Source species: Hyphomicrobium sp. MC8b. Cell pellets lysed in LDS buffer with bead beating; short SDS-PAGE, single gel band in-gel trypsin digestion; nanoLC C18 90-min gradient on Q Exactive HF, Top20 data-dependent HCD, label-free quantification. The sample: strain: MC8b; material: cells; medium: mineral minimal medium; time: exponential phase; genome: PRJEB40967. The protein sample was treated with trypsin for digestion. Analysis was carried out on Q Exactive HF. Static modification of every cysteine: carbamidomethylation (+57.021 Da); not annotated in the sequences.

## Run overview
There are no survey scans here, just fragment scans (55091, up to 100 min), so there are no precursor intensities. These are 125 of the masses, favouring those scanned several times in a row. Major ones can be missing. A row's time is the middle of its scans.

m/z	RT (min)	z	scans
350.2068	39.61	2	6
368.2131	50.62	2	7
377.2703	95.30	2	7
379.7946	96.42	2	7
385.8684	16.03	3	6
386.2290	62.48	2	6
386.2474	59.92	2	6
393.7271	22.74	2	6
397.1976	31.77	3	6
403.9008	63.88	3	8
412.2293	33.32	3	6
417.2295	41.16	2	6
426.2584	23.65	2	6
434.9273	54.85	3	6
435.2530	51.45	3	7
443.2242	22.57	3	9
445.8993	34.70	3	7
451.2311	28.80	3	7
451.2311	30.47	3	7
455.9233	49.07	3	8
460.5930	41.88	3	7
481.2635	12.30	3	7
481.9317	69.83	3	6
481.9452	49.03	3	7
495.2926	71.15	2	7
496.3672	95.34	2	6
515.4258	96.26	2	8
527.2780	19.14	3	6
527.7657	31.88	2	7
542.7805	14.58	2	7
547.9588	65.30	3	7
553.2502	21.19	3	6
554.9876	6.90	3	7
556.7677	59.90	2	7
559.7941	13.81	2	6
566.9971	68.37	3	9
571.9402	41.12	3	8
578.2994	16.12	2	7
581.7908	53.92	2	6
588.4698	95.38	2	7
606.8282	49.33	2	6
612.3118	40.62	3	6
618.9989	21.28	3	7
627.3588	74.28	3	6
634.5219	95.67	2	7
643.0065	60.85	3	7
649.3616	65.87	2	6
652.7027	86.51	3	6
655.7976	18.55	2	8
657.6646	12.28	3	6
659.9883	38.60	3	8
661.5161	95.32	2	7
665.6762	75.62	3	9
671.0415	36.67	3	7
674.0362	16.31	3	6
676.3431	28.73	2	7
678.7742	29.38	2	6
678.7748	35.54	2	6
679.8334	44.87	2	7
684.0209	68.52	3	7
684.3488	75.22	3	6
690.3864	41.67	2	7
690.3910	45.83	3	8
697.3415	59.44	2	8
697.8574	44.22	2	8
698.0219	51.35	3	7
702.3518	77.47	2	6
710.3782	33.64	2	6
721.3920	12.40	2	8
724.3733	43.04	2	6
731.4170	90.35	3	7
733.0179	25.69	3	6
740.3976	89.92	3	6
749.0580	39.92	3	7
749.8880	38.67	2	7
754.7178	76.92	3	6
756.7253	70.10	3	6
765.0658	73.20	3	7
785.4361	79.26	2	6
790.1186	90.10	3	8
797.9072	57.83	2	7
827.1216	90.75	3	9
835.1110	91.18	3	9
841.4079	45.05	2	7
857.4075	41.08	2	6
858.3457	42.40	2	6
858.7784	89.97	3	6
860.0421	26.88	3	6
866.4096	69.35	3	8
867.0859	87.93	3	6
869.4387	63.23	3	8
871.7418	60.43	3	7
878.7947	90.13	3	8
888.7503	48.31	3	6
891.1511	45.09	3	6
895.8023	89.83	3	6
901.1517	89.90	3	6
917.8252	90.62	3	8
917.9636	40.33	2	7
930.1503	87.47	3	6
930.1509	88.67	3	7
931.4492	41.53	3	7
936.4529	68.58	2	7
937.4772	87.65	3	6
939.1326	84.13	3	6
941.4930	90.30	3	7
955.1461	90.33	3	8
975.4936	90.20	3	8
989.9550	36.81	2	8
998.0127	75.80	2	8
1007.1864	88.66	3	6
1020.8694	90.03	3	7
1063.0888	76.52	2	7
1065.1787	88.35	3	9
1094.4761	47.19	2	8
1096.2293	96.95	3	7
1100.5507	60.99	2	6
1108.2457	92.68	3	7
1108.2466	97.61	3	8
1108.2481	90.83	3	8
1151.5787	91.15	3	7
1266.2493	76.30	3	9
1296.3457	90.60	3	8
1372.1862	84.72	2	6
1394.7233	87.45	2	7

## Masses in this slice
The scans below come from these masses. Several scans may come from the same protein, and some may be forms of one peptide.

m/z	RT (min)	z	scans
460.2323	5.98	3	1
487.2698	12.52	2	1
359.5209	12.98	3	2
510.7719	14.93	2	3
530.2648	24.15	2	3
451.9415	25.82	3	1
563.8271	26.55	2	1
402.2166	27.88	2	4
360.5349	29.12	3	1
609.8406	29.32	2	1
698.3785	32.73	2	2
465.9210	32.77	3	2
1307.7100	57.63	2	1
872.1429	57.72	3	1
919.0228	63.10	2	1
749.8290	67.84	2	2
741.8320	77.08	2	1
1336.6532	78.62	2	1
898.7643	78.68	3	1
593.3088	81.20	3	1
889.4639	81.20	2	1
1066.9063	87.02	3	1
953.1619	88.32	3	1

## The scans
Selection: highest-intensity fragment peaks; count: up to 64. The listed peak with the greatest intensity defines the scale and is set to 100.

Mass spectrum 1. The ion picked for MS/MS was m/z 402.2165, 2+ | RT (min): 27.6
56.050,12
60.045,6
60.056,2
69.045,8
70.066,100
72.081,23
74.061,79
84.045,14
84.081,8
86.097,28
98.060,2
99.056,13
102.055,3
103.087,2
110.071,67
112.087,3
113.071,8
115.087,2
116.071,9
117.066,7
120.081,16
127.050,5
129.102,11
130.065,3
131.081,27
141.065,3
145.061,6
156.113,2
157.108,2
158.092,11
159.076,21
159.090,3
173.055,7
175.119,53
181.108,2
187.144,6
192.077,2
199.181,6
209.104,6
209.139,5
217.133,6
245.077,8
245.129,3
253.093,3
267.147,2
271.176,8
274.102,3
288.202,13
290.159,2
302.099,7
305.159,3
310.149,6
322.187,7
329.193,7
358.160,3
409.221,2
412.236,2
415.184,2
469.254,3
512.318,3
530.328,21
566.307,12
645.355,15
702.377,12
Fragment matches: 175.119 y1 | 288.202 y2 | 530.328 y4 | 645.355 y5 | 702.377 y6 | 159.076 b2 | 274.102 b3 | 157.108 y1-H2O | 158.092 y1-NH3 | 271.176 y2-NH3 | 512.318 y4-H2O | 141.065 b2-H2O | 74.061 a1 | 131.081 a2 | 302.099 internal GDE | 358.160 internal DEL | 415.184 internal GDEL | 84.045 Imm-E-H2O | 86.097 Imm-L/I | 102.055 Imm-E | 112.087 Imm-R-NH3
Proposed peptide: TGDELLR
Assignment confidence: 0.98
Not ruled out: nothing close
Source protein: Elongation factor G (fusA, N0B7G1, Hyphomicrobium denitrificans)

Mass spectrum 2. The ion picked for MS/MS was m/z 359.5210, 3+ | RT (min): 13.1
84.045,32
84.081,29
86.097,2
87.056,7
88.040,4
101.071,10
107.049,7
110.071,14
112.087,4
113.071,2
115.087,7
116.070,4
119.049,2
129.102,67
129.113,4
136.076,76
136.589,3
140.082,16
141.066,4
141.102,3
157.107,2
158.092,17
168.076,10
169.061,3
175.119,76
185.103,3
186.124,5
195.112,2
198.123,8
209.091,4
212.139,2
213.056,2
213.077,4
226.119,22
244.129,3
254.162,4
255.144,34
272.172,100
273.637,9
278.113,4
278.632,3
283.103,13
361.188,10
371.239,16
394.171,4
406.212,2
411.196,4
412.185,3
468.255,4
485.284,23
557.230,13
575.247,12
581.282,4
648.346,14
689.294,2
Fragment matches: 175.119 y1 | 272.172 y2 | 136.589 y2^2 | 371.239 y3 | 186.124 y3^2 | 485.284 y4 | 648.346 y5 | 157.107 y1-H2O | 254.162 y2-H2O | 255.144 y2-NH3 | 468.255 y4-NH3 | 168.076 b2-H2O | 169.061 b2-NH3 | 283.103 b3-H2O | 411.196 b4-H2O | 412.185 b4-NH3 | 575.247 b5-NH3 | 689.294 b6-NH3 | 101.071 a1 | 158.092 a2 | 244.129 internal DK | 278.113 internal YN | 84.045 Imm-Q-NH3 | 84.081 Imm-K-NH3 | 87.056 Imm-N | 88.040 Imm-D | 112.087 Imm-R-NH3 | 129.113 Imm-R | 136.076 Imm-Y
Proposed peptide: QGDKYNVPR
Assignment confidence: 0.99
Not ruled out: nothing close
Source protein: Elongation factor G (fusA, N0B7G1, Hyphomicrobium denitrificans)

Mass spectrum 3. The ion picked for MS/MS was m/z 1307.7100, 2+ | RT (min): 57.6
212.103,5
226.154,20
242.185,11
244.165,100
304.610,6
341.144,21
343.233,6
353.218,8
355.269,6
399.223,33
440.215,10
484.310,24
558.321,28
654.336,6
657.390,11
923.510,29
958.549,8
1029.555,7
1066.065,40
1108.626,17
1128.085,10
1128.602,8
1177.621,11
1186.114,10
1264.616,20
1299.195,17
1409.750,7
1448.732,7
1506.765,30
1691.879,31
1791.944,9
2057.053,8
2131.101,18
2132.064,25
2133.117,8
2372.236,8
Fragment matches: 244.165 y2 | 558.321 y6 | 657.390 y7 | 958.549 y10 | 1506.765 y15 | 1691.879 y17 | 2131.101 y21 | 1066.065 y21^2 | 242.185 b2 | 355.269 b3 | 484.310 b4 | 923.510 b8 | 1108.626 b10 | 2057.053 b19 | 1186.114 b23^2 | 226.154 y2-H2O | 1177.621 b23-NH3^2 | 1299.195 precursor-NH3^2 | 212.103 internal PN | 341.144 internal EPN
Proposed peptide: LKLEPNEVGKGNE[+14.0157]FSTSIVGGSIPK
Assignment confidence: 0.35
Not ruled out: nothing close
Source protein: Elongation factor G (fusA, N0B7G1, Hyphomicrobium denitrificans), if the peptide is right

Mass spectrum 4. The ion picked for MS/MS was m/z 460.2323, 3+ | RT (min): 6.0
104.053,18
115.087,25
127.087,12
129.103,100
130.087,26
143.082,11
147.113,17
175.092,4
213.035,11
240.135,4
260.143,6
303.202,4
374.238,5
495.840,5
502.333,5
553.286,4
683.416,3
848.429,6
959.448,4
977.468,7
Fragment matches: 147.113 y1 | 303.202 y3 | 374.238 y4 | 502.333 y5 | 848.429 y8 | 977.468 y9 | 553.286 y10^2 | 143.082 b2 | 129.103 y1-H2O | 130.087 y1-NH3 | 115.087 a2 | 260.143 internal MK | 104.053 Imm-M
Proposed peptide: AAMKEGCEKAGVK
Assignment confidence: 0.99
Not ruled out: nothing close
Source protein: Elongation factor G (fusA, N0B7G1, Hyphomicrobium denitrificans)

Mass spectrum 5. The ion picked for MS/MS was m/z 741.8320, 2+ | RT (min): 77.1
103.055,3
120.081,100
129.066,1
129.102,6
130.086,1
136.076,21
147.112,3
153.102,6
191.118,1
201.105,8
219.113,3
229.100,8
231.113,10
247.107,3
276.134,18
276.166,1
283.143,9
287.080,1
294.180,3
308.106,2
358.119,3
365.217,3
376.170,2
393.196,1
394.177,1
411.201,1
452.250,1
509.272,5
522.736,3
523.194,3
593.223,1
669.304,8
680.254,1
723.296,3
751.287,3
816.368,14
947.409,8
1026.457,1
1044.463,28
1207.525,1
Fragment matches: 147.112 y1 | 294.180 y2 | 365.217 y3 | 452.250 y4 | 509.272 y5 | 669.304 y6 | 816.368 y7 | 947.409 y8 | 1044.463 y9 | 522.736 y9^2 | 1207.525 y10 | 129.066 b2 | 276.134 b3 | 129.102 y1-H2O | 130.086 y1-NH3 | 1026.457 y9-H2O | 191.118 internal AF-CO | 201.105 internal PM-CO | 219.113 internal AF | 229.100 internal PM | 308.106 internal FC | 376.170 internal PMF | 593.223 internal PMFCG | 680.254 internal PMFCGS | 120.081 Imm-F | 136.076 Imm-Y
Proposed peptide: GAFYPMFCGSAFK
Assignment confidence: 0.99
Not ruled out: nothing close
Source protein: Elongation factor G (fusA, N0B7G1, Hyphomicrobium denitrificans)

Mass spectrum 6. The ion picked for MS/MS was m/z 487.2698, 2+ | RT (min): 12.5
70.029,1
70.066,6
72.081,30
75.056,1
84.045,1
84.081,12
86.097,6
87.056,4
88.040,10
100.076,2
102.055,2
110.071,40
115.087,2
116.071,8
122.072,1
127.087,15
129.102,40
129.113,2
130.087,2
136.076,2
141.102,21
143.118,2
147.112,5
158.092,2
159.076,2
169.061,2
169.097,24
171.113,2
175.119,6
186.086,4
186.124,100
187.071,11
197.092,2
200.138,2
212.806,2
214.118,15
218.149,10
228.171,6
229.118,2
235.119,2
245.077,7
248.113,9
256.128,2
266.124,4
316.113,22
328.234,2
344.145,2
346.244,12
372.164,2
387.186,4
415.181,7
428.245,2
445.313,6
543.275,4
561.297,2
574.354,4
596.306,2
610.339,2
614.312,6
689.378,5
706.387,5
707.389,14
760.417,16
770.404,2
Fragment matches: 147.112 y1 | 218.149 y2 | 346.244 y3 | 445.313 y4 | 574.354 y5 | 689.378 y6 | 760.417 y7 | 214.118 b2 | 129.102 y1-H2O | 130.087 y1-NH3 | 200.138 y2-H2O | 328.234 y3-H2O | 197.092 b2-NH3 | 87.056 a1 | 186.124 a2 | 316.113 internal ADE | 344.145 internal DEV | 415.181 internal VADE | 72.081 Imm-V | 84.045 Imm-E-H2O | 84.081 Imm-K-NH3 | 88.040 Imm-D | 102.055 Imm-E
Proposed peptide: NVADEVKAK
Assignment confidence: 0.99
Not ruled out: nothing close
Source protein: Elongation factor G (fusA, N0B7G1, Hyphomicrobium denitrificans)

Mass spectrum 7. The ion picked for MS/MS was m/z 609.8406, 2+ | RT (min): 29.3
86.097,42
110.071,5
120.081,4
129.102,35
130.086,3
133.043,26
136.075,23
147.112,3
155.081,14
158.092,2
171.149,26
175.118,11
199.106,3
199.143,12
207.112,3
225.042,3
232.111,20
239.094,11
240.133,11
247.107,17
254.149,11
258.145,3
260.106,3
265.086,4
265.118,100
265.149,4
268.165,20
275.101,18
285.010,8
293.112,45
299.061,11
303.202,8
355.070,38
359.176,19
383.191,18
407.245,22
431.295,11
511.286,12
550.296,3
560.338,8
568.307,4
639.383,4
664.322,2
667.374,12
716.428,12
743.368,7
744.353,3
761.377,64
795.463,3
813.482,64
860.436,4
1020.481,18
Fragment matches: 147.112 y1 | 303.202 y3 | 431.295 y4 | 560.338 y5 | 716.428 y7 | 813.482 y8 | 407.245 y8^2 | 293.112 b2 | 129.102 y1-H2O | 130.086 y1-NH3 | 795.463 y8-H2O | 275.101 b2-H2O | 265.118 a2 | 155.081 internal PG | 240.133 internal EK-H2O | 254.149 internal PGV | 258.145 internal EK | 268.165 internal IPG | 383.191 internal PGVE | 511.286 internal PGVEK | 568.307 internal PGVEKG | 86.097 Imm-L/I | 136.075 Imm-Y
Proposed peptide: EYIPGVEKGVK
Assignment confidence: 0.98
Not ruled out: nothing close
Source protein: Elongation factor G (fusA, N0B7G1, Hyphomicrobium denitrificans)
Another precursor seems to contribute: VVCVPTSEATR, charge 2, m/z 609.81; its peaks: 175.118 y1 | 199.143 b2 | 359.176 b3 | 664.322 y6 | 761.377 y7 | 1020.481 y9

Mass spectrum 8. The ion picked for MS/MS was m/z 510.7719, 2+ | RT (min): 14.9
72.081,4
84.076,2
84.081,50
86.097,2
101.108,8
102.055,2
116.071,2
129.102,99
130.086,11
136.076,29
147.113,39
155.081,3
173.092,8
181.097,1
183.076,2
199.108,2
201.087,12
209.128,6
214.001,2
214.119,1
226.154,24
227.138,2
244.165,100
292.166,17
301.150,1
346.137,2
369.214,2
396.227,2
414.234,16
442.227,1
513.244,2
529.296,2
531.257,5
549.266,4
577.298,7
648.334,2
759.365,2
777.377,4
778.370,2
Fragment matches: 147.113 y1 | 244.165 y2 | 529.296 y5 | 201.087 b2 | 549.266 b5 | 777.377 b7 | 129.102 y1-H2O | 130.086 y1-NH3 | 226.154 y2-H2O | 227.138 y2-NH3 | 183.076 b2-H2O | 346.137 b3-H2O | 531.257 b5-H2O | 759.365 b7-H2O | 102.055 a1 | 173.092 a2 | 292.166 internal YK | 414.234 internal KGID | 84.081 Imm-K-NH3 | 86.097 Imm-L/I | 101.108 Imm-K | 136.076 Imm-Y
Proposed peptide: EAYKGIDPK
Assignment confidence: 0.90
Not ruled out: nothing close
Source protein: Elongation factor G (fusA, N0B7G1, Hyphomicrobium denitrificans)

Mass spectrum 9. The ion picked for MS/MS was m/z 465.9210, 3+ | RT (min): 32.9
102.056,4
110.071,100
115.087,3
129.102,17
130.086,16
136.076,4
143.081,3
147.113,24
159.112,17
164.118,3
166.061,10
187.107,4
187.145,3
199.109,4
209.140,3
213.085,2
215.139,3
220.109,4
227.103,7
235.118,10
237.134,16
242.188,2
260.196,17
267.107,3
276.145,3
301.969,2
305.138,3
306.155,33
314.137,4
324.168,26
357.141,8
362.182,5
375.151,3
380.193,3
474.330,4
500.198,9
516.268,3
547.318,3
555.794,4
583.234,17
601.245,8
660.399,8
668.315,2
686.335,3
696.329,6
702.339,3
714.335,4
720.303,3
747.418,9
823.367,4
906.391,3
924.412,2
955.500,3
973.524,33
Fragment matches: 147.113 y1 | 260.196 y2 | 187.145 y3^2 | 474.330 y4 | 660.399 y6 | 747.418 y7 | 973.524 y9 | 555.794 y10^2 | 187.107 b2 | 129.102 y1-H2O | 130.086 y1-NH3 | 242.188 y2-H2O | 955.500 y9-H2O | 159.112 a2 | 199.109 internal PE-CO | 209.140 internal VH-CO | 215.139 internal TI | 227.103 internal PE | 235.118 internal HP | 237.134 internal VH | 306.155 internal SVH-H2O | 314.137 internal PES | 324.168 internal SVH | 375.151 internal SGET | 500.198 internal PESGE | 601.245 internal PESGET | 102.056 Imm-E | 110.071 Imm-H
Proposed peptide: VSVHPESGETILK
Assignment confidence: 0.99
Not ruled out: nothing close
Source protein: Elongation factor G (fusA, N0B7G1, Hyphomicrobium denitrificans)

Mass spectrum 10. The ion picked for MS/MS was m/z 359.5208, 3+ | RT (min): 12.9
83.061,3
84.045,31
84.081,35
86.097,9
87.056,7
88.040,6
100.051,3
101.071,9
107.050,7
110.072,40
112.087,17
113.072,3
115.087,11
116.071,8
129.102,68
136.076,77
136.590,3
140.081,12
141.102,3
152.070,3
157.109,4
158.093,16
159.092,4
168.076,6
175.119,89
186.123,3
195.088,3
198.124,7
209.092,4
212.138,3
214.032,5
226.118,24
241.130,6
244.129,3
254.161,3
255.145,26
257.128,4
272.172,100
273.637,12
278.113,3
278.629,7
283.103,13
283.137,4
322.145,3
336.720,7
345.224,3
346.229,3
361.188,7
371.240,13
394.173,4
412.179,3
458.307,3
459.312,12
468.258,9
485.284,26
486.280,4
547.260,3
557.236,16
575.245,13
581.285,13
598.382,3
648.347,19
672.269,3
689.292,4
Same precursor as scan 2 and at about the same time. The peaks in common include scan 2's y1, y2, y2^2, y3, y3^2, y4 and y5.
Fragment matches: 175.119 y1 | 272.172 y2 | 136.590 y2^2 | 371.240 y3 | 186.123 y3^2 | 485.284 y4 | 648.347 y5 | 157.109 y1-H2O | 254.161 y2-H2O | 255.145 y2-NH3 | 468.258 y4-NH3 | 168.076 b2-H2O | 283.103 b3-H2O | 412.179 b4-NH3 | 575.245 b5-NH3 | 689.292 b6-NH3 | 101.071 a1 | 158.093 a2 | 244.129 internal DK | 278.113 internal YN | 84.045 Imm-Q-NH3 | 84.081 Imm-K-NH3 | 87.056 Imm-N | 88.040 Imm-D | 112.087 Imm-R-NH3 | 136.076 Imm-Y
Proposed peptide: QGDKYNVPR
Assignment confidence: 0.99
Not ruled out: nothing close
Source protein: Elongation factor G (fusA, N0B7G1, Hyphomicrobium denitrificans)

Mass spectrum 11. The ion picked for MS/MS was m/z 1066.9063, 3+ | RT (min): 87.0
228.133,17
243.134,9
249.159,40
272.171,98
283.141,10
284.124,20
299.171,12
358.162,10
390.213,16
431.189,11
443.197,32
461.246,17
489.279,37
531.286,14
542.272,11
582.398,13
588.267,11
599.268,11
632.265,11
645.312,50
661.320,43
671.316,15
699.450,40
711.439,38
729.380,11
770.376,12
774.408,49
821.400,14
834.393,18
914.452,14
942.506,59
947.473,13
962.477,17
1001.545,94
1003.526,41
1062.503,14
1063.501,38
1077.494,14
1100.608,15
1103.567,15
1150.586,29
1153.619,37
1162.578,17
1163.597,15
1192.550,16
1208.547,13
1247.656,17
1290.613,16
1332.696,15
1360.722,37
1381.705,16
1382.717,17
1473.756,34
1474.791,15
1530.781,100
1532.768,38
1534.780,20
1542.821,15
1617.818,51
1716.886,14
Fragment matches: 489.279 y4 | 661.320 y6 | 774.408 y7 | 1001.545 y10 | 1100.608 y11 | 1247.656 y12 | 1530.781 y15 | 1617.818 y16 | 1716.886 y17 | 228.133 b3 | 582.398 b6 | 711.439 b7 | 1153.619 b11 | 284.124 internal PGE | 431.189 internal PGEF | 443.197 internal PVMD
Proposed peptide: AGVKILEPVMDVEVVSPGEFVGGIIGDINSR isolated at M+2
Assignment confidence: 0.90
Not ruled out: nothing close
Source protein: Elongation factor G (fusA, N0B7G1, Hyphomicrobium denitrificans)

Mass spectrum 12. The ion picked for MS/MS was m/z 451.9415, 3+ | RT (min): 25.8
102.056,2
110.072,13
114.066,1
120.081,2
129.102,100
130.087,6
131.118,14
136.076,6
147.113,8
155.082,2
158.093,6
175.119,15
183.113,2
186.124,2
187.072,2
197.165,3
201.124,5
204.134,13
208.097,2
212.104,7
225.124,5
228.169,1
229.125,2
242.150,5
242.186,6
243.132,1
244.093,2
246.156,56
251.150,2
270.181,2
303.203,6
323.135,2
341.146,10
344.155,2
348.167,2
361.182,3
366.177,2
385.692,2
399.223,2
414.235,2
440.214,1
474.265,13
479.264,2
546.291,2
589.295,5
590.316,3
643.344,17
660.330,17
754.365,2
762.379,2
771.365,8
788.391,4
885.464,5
Fragment matches: 147.113 y1 | 204.134 y2 | 303.203 y3 | 546.291 y5 | 643.344 y6 | 885.464 y8 | 228.169 b2 | 129.102 y1-H2O | 130.087 y1-NH3 | 186.124 y2-H2O | 414.235 y4-H2O | 754.365 y7-H2O | 102.056 Imm-E
Proposed peptide: VKLKLEPNEVGK
Assignment confidence: 0.99
Not ruled out: nothing close
Source protein: Elongation factor G (fusA, N0B7G1, Hyphomicrobium denitrificans)

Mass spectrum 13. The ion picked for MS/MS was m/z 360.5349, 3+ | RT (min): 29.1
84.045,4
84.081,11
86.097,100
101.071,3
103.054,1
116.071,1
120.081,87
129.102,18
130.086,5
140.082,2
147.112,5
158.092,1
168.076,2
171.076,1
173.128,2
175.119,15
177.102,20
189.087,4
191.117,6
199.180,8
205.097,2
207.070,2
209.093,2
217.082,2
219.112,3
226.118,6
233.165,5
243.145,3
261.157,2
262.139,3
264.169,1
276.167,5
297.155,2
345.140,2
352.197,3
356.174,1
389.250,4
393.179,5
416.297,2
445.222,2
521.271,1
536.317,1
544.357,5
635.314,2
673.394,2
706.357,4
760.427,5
Fragment matches: 147.112 y1 | 262.139 y2 | 393.179 y3 | 521.271 y4 | 635.314 y5 | 706.357 y6 | 129.102 y1-H2O | 130.086 y1-NH3 | 199.180 a2 | 191.117 internal FA-CO | 219.112 internal FA | 233.165 internal IF-CO | 243.145 internal NK | 261.157 internal IF | 445.222 internal ANKM | 84.081 Imm-K-NH3 | 86.097 Imm-L/I | 120.081 Imm-F
Proposed peptide: IIFANKMDK
Assignment confidence: 0.99
Not ruled out: nothing close
Source protein: Elongation factor G (fusA, N0B7G1, Hyphomicrobium denitrificans)

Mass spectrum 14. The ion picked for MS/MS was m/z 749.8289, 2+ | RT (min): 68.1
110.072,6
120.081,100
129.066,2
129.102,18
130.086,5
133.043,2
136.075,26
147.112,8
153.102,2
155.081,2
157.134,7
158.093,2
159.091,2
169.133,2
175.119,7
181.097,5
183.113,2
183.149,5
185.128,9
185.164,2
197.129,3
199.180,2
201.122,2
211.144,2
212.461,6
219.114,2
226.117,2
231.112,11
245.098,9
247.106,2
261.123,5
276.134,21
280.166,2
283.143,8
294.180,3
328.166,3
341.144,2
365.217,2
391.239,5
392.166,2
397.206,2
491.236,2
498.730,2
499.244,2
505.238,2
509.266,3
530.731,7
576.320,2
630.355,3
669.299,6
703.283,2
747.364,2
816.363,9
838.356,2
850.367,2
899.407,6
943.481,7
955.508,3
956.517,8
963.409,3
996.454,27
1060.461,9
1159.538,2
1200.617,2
Against scan 5, this peptide measures about 15.99 Da heavier. Shared peaks include that scan's b2, b3, y1, y2, y3, y5, y6 and y7. Shifted by that mass, divided by the ion's charge: that scan's y8 to 963.409, y9 to 1060.461, y9^2 to 530.731.
Fragment matches: 147.112 y1 | 294.180 y2 | 365.217 y3 | 509.266 y5 | 669.299 y6 | 816.363 y7 | 963.409 y8 | 1060.461 y9 | 530.731 y9^2 | 129.066 b2 | 276.134 b3 | 129.102 y1-H2O | 130.086 y1-NH3 | 899.407 y8-CH4SO | 996.454 y9-CH4SO | 498.730 y9-CH4SO^2 | 219.114 internal AF | 261.123 internal YP | 392.166 internal PM[+15.9949]F | 120.081 Imm-F | 133.043 Imm-C(cam) | 136.075 Imm-Y
Proposed peptide: GAFYPM[+15.9949]FCGSAFK
Assignment confidence: 0.99
Not ruled out: nothing close
Source protein: Elongation factor G (fusA, N0B7G1, Hyphomicrobium denitrificans)

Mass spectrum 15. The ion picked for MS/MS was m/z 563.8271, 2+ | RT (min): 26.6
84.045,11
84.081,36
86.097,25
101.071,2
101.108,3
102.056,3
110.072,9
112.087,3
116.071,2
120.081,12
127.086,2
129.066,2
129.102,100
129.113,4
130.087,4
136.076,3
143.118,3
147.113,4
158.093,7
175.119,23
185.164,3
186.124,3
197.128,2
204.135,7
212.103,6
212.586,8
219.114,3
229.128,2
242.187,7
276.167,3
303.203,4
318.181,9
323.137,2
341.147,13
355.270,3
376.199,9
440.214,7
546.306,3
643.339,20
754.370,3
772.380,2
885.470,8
Relative to scan 12, this peptide measures about 227.16 Da lighter. Shared peaks include scan 12's y1, y2, y3, y6 and y8.
Fragment matches: 147.113 y1 | 204.135 y2 | 303.203 y3 | 643.339 y6 | 772.380 y7 | 885.470 y8 | 242.187 b2 | 355.270 b3 | 129.102 y1-H2O | 130.087 y1-NH3 | 186.124 y2-H2O | 754.370 y7-H2O | 323.137 internal EPN-H2O | 341.147 internal EPN | 440.214 internal PNEV | 84.045 Imm-E-H2O | 84.081 Imm-K-NH3 | 86.097 Imm-L/I | 101.108 Imm-K | 102.056 Imm-E
Proposed peptide: LKLEPNEVGK
Assignment confidence: 0.99
Not ruled out: nothing close
Source protein: Elongation factor G (fusA, N0B7G1, Hyphomicrobium denitrificans)

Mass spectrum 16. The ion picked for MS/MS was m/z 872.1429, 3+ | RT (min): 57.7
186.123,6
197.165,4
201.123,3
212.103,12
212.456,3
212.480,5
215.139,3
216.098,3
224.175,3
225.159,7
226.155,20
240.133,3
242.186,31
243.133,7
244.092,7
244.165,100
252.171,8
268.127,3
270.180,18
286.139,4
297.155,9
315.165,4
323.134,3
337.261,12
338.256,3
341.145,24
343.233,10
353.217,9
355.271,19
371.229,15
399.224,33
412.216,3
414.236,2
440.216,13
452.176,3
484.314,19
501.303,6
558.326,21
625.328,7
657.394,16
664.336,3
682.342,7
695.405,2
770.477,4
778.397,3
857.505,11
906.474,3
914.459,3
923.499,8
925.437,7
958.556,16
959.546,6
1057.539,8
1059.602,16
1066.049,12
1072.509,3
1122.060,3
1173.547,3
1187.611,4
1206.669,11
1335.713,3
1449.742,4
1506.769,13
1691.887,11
Fragment matches: no assignments
Proposed peptide: not identified

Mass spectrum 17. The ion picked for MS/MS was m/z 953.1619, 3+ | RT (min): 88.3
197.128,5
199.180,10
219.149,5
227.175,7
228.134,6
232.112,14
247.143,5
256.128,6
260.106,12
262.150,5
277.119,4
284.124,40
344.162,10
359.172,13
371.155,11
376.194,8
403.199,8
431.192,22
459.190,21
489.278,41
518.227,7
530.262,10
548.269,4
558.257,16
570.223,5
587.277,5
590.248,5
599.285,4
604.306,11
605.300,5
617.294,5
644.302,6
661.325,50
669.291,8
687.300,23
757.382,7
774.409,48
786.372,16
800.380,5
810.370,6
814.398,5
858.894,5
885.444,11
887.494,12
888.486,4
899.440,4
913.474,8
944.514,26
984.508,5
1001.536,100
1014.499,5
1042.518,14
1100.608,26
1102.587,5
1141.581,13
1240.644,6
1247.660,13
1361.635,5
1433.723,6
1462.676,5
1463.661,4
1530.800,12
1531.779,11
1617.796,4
Fragment matches: 262.150 y2 | 376.194 y3 | 489.278 y4 | 604.306 y5 | 661.325 y6 | 774.409 y7 | 887.494 y8 | 944.514 y9 | 1001.536 y10 | 1100.608 y11 | 1247.660 y12 | 1433.723 y14 | 1530.800 y15 | 227.175 b2 | 814.398 b7 | 913.474 b8 | 1042.518 b9 | 1141.581 b10 | 1240.644 b11 | 359.172 y3-NH3 | 587.277 y5-NH3 | 644.302 y6-NH3 | 757.382 y7-NH3 | 984.508 y10-NH3 | 199.180 a2 | 197.128 internal PV | 219.149 internal FV-CO | 228.134 internal IN | 247.143 internal FV | 277.119 internal EF | 284.124 internal PGE | 344.162 internal PVM[+15.9949] | 371.155 internal SPGE | 431.192 internal PGEF | 459.190 internal PVM[+15.9949]D | 530.262 internal PGEFV | 558.257 internal PVM[+15.9949]DV | 687.300 internal PVM[+15.9949]DVE
Proposed peptide: ILEPVM[+15.9949]DVEVVSPGEFVGGIIGDINSR
Assignment confidence: 0.99
Not ruled out: nothing close
Source protein: Elongation factor G (fusA, N0B7G1, Hyphomicrobium denitrificans)

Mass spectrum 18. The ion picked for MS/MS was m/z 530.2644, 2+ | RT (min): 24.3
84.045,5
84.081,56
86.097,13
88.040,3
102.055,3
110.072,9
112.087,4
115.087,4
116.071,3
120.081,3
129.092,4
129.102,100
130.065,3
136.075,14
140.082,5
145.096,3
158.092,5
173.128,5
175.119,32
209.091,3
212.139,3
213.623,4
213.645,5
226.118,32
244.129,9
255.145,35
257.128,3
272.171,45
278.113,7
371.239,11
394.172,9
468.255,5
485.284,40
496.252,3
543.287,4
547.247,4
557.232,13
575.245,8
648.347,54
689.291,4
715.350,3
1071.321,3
Compared with scan 10, this peptide measures about 17.03 Da lighter. Recurring here: that scan's y1, y2, y3, y4 and y5.
Fragment matches: 175.119 y1 | 272.171 y2 | 371.239 y3 | 485.284 y4 | 648.347 y5 | 575.245 b5 | 689.291 b6 | 158.092 y1-NH3 | 255.145 y2-NH3 | 468.255 y4-NH3 | 394.172 b4-H2O | 557.232 b5-H2O | 84.045 a1 | 547.247 a5 | 244.129 internal DK | 278.113 internal YN | 84.081 Imm-K-NH3 | 88.040 Imm-D | 112.087 Imm-R-NH3 | 136.075 Imm-Y
Proposed peptide: [-17.0265]-QGDKYNVPR
Assignment confidence: 0.99
Not ruled out: nothing close
Source protein: Elongation factor G (fusA, N0B7G1, Hyphomicrobium denitrificans)

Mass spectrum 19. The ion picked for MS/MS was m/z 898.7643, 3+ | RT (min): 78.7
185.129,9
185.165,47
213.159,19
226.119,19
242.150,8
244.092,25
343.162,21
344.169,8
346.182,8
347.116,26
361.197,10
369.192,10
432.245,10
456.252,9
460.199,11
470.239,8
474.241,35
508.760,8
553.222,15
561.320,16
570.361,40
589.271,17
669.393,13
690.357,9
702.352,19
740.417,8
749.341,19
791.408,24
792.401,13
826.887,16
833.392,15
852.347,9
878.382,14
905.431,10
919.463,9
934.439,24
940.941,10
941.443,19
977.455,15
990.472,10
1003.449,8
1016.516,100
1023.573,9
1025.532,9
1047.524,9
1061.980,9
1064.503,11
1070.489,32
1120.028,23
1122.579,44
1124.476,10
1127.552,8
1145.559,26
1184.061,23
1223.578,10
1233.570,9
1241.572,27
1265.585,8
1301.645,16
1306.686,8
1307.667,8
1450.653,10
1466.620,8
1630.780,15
Fragment matches: 361.197 y2 | 561.320 y4 | 690.357 y5 | 791.408 y6 | 919.463 y7 | 1016.516 y8 | 508.760 y8^2 | 1145.559 y9 | 1301.645 y11 | 1630.780 y14 | 940.941 y16^2 | 990.472 y17^2 | 1070.489 y18^2 | 1120.028 y19^2 | 1184.061 y21^2 | 1241.572 y22^2 | 213.159 b2 | 456.252 b5 | 1064.503 b10 | 1265.585 b12 | 1450.653 b14 | 344.169 y2-NH3 | 1127.552 y9-H2O | 1061.980 y18-NH3^2 | 185.165 a2 | 226.119 internal PQ | 244.092 internal DGA | 343.162 internal DGAV | 941.443 y16^2 isotope
Proposed peptide: VLDGAVCVLDSNQGVEPQTETVWR with a sodium ion in place of a proton (+21.982 Da) (unlocalised)
Assignment confidence: 0.90
Not ruled out: nothing close
Source protein: Elongation factor G (fusA, N0B7G1, Hyphomicrobium denitrificans)

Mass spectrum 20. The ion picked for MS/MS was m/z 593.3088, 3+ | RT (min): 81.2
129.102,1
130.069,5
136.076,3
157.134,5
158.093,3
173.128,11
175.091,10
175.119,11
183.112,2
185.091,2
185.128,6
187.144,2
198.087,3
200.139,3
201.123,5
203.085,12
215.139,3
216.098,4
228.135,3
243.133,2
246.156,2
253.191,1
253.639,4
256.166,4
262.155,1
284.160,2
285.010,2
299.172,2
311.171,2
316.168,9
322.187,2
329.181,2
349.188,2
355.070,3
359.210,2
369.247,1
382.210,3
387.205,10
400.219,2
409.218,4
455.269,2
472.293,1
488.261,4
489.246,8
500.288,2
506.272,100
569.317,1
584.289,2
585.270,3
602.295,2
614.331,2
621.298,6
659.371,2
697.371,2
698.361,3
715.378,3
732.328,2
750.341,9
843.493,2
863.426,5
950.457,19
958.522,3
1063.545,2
Fragment matches: 175.119 y1 | 322.187 y2 | 409.218 y3 | 506.272 y4 | 253.639 y4^2 | 621.298 y5 | 750.341 y6 | 863.426 y7 | 950.457 y8 | 1063.545 y9 | 203.085 b2 | 316.168 b3 | 387.205 b4 | 500.288 b5 | 614.331 b6 | 715.378 b7 | 158.093 y1-NH3 | 488.261 y4-H2O | 489.246 y4-NH3 | 732.328 y6-H2O | 697.371 b7-H2O | 175.091 a2 | 359.210 a4 | 472.293 a5 | 157.134 internal AI-CO | 173.128 internal LS-CO | 183.112 internal LS-H2O | 185.091 internal PS | 185.128 internal AI | 187.144 internal TL-CO | 198.087 internal NT-H2O | 200.139 internal LN-CO | 201.123 internal LS | 215.139 internal TL | 216.098 internal NT | 228.135 internal LN | 243.133 internal LE | 256.166 internal AIA | 299.172 internal ALN | 311.171 internal LNT-H2O | 329.181 internal LNT | 369.247 internal AIAL | 400.219 internal ALNT
Proposed peptide: MAIALNTLSLEDPSFR
Assignment confidence: 0.99
Not ruled out: nothing close
Source protein: Elongation factor G (fusA, N0B7G1, Hyphomicrobium denitrificans)

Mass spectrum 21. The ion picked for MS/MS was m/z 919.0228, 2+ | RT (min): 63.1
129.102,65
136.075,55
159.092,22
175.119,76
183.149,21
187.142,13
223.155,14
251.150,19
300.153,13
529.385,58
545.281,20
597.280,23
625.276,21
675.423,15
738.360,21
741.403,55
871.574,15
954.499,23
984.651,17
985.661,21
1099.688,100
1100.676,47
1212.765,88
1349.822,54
Fragment matches: 175.119 y1 | 529.385 y4 | 871.574 y7 | 984.651 y8 | 1099.688 y9 | 1212.765 y10 | 1349.822 y11 | 675.423 y11^2 | 625.276 b6 | 738.360 b7 | 597.280 a6 | 223.155 internal LH-CO | 251.150 internal LH | 300.153 internal GEL | 985.661 y8 isotope
Proposed peptide: GMGELHLDIKVDILKR
Assignment confidence: 0.90
Not ruled out: nothing close
Source protein: Elongation factor G (fusA, N0B7G1, Hyphomicrobium denitrificans)

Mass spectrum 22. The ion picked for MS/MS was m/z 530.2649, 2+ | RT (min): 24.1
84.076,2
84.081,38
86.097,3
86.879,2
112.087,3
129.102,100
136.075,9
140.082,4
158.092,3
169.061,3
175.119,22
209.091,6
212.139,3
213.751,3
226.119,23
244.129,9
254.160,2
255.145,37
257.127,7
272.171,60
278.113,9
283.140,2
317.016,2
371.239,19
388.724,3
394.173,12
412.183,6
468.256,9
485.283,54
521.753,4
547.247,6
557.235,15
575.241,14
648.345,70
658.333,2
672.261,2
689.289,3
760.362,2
Same precursor as scan 18 and at about the same time. Shared peaks include that scan's b5, b6, y1, y2, y3, y4 and y5.
Fragment matches: 175.119 y1 | 272.171 y2 | 371.239 y3 | 485.283 y4 | 648.345 y5 | 388.724 y6^2 | 169.061 b2 | 412.183 b4 | 575.241 b5 | 689.289 b6 | 158.092 y1-NH3 | 254.160 y2-H2O | 255.145 y2-NH3 | 468.256 y4-NH3 | 394.173 b4-H2O | 557.235 b5-H2O | 672.261 b6-NH3 | 547.247 a5 | 521.753 precursor-NH3^2 | 244.129 internal DK | 278.113 internal YN | 84.081 Imm-K-NH3 | 112.087 Imm-R-NH3 | 136.075 Imm-Y
Proposed peptide: [-17.0265]-QGDKYNVPR
Assignment confidence: 0.99
Not ruled out: nothing close
Source protein: Elongation factor G (fusA, N0B7G1, Hyphomicrobium denitrificans)

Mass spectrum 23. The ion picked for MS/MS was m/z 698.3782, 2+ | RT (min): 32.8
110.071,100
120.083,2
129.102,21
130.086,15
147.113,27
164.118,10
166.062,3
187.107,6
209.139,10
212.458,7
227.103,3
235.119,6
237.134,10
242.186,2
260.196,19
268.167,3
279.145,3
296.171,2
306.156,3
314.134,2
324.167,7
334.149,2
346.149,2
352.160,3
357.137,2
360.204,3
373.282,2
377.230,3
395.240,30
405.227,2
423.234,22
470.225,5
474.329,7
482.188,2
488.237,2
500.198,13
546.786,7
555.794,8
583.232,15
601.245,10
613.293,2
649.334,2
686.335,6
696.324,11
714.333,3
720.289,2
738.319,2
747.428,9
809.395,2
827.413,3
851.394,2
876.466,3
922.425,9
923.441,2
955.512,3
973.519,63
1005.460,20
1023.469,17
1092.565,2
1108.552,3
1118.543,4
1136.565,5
Same neutral mass as scan 9, at another charge and at about the same time. Shared peaks include scan 9's b2, y1, y2, y4, y7, y9 and y10^2.
Fragment matches: 147.113 y1 | 260.196 y2 | 373.282 y3 | 474.329 y4 | 747.428 y7 | 876.466 y8 | 973.519 y9 | 555.794 y10^2 | 187.107 b2 | 423.234 b4 | 649.334 b6 | 922.425 b9 | 1023.469 b10 | 1136.565 b11 | 129.102 y1-H2O | 130.086 y1-NH3 | 242.186 y2-H2O | 955.512 y9-H2O | 1092.565 y10-H2O | 546.786 y10-H2O^2 | 268.167 b3-H2O | 405.227 b4-H2O | 1005.460 b10-H2O | 1118.543 b11-H2O | 395.240 a4 | 209.139 internal VH-CO | 227.103 internal PE | 235.119 internal HP | 237.134 internal VH | 306.156 internal SVH-H2O | 314.134 internal PES | 324.167 internal SVH | 500.198 internal PESGE | 601.245 internal PESGET | 110.071 Imm-H
Proposed peptide: VSVHPESGETILK
Assignment confidence: 0.99
Not ruled out: nothing close
Source protein: Elongation factor G (fusA, N0B7G1, Hyphomicrobium denitrificans)

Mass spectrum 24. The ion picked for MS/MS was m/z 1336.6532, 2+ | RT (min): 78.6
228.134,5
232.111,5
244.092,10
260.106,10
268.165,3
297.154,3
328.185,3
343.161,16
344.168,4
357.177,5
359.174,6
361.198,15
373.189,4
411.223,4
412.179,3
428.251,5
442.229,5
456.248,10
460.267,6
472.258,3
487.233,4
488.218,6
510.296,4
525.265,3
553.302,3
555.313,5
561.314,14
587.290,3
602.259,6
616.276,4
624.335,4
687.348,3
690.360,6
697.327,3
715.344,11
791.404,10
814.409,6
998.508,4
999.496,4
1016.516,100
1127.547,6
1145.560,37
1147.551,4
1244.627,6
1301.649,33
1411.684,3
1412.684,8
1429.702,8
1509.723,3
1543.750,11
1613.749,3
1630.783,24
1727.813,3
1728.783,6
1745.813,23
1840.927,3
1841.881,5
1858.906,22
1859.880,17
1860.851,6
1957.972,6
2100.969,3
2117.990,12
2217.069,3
Compared with scan 19, this peptide measures about 21.98 Da lighter. Shared peaks include scan 19's y2, y4, y5, y6, y8, y9, y11 and y14.
Fragment matches: 361.198 y2 | 460.267 y3 | 561.314 y4 | 690.360 y5 | 791.404 y6 | 1016.516 y8 | 1145.560 y9 | 1244.627 y10 | 1301.649 y11 | 1429.702 y12 | 1543.750 y13 | 1630.783 y14 | 1745.813 y15 | 1858.906 y16 | 1957.972 y17 | 2117.990 y18 | 2217.069 y19 | 328.185 b3 | 456.248 b5 | 555.313 b6 | 715.344 b7 | 814.409 b8 | 344.168 y2-NH3 | 998.508 y8-H2O | 999.496 y8-NH3 | 1127.547 y9-H2O | 1411.684 y12-H2O | 1412.684 y12-NH3 | 1613.749 y14-NH3 | 1727.813 y15-H2O | 1728.783 y15-NH3 | 1841.881 y16-NH3 | 2100.969 y18-NH3 | 697.327 b7-H2O | 1509.723 b15-H2O | 428.251 a5 | 687.348 a7 | 228.134 internal GAV | 232.111 internal VC-CO | 244.092 internal DGA | 260.106 internal VC | 343.161 internal DGAV | 357.177 internal LDGA | 359.174 internal VCV | 373.189 internal CVL | 472.258 internal VCVL | 488.218 internal CVLD
Proposed peptide: VLDGAVCVLDSNQGVEPQTETVWR
Assignment confidence: 0.99
Not ruled out: nothing close
Source protein: Elongation factor G (fusA, N0B7G1, Hyphomicrobium denitrificans)

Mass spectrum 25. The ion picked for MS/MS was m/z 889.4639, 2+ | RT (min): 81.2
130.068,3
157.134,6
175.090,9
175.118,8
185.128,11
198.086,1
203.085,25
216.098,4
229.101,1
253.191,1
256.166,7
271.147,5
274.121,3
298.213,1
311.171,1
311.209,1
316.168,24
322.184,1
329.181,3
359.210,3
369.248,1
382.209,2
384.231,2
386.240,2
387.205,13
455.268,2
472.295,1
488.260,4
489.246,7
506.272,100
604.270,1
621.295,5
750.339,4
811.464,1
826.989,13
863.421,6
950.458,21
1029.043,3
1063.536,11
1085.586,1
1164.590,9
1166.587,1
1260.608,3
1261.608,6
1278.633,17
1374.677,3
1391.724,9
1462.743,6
Same neutral mass as scan 20, at another charge and at about the same time. The peaks in common include scan 20's y1, y2, y4, y5, y6, y7, y8 and y9.
Fragment matches: 175.118 y1 | 322.184 y2 | 506.272 y4 | 621.295 y5 | 750.339 y6 | 863.421 y7 | 950.458 y8 | 1063.536 y9 | 1164.590 y10 | 1278.633 y11 | 1391.724 y12 | 1462.743 y13 | 203.085 b2 | 316.168 b3 | 387.205 b4 | 488.260 y4-H2O | 489.246 y4-NH3 | 604.270 y5-NH3 | 1260.608 y11-H2O | 1261.608 y11-NH3 | 1374.677 y12-NH3 | 175.090 a2 | 359.210 a4 | 157.134 internal AI-CO | 185.128 internal AI | 198.086 internal NT-H2O | 216.098 internal NT | 256.166 internal AIA | 298.213 internal IAL | 311.171 internal LNT-H2O | 329.181 internal LNT | 369.248 internal AIAL
Proposed peptide: MAIALNTLSLEDPSFR
Assignment confidence: 0.99
Not ruled out: nothing close
Source protein: Elongation factor G (fusA, N0B7G1, Hyphomicrobium denitrificans)

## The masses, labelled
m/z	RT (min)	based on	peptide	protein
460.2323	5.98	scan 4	AAMKEGCEKAGVK	fusA
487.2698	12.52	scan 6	NVADEVKAK	fusA
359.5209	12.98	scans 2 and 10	QGDKYNVPR	fusA
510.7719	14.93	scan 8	EAYKGIDPK	fusA
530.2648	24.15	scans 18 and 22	[-17.0265]-QGDKYNVPR	fusA
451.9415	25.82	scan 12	VKLKLEPNEVGK	fusA
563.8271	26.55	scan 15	LKLEPNEVGK	fusA
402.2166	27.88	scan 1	TGDELLR	fusA
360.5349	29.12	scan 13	IIFANKMDK	fusA
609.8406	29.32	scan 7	EYIPGVEKGVK	fusA
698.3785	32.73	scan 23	VSVHPESGETILK	fusA
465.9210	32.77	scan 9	VSVHPESGETILK	fusA
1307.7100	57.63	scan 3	LKLEPNEVGKGNE[+14.0157]FSTSIVGGSIPK (only a guess)	fusA, if the peptide is right
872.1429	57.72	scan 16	unknown	-
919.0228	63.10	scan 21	GMGELHLDIKVDILKR	fusA
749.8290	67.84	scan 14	GAFYPM[+15.9949]FCGSAFK	fusA
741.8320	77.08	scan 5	GAFYPMFCGSAFK	fusA
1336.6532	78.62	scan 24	VLDGAVCVLDSNQGVEPQTETVWR	fusA
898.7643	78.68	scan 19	VLDGAVCVLDSNQGVEPQTETVWR plus a sodium ion in place of a proton (+21.982 Da), site not determined	fusA
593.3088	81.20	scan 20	MAIALNTLSLEDPSFR	fusA
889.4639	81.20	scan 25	MAIALNTLSLEDPSFR	fusA
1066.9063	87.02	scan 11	AGVKILEPVMDVEVVSPGEFVGGIIGDINSR isolated at M+2	fusA
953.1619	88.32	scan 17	ILEPVM[+15.9949]DVEVVSPGEFVGGIIGDINSR	fusA

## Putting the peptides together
- Scans 1, 2, 4, 5, 6, 7, 8, 9, 10, 11, 12, 13, 14, 15, 17, 18, 19, 20, 21, 22, 23, 24 and 25: 16 peptides of Elongation factor G (fusA, N0B7G1, Hyphomicrobium denitrificans). These scans cover residues 103-144, 257-269, 291-306, 428-472, 514-525, 541-551, 592-631 and 686-694 of its 696 residues. Scan 3 may belong here too.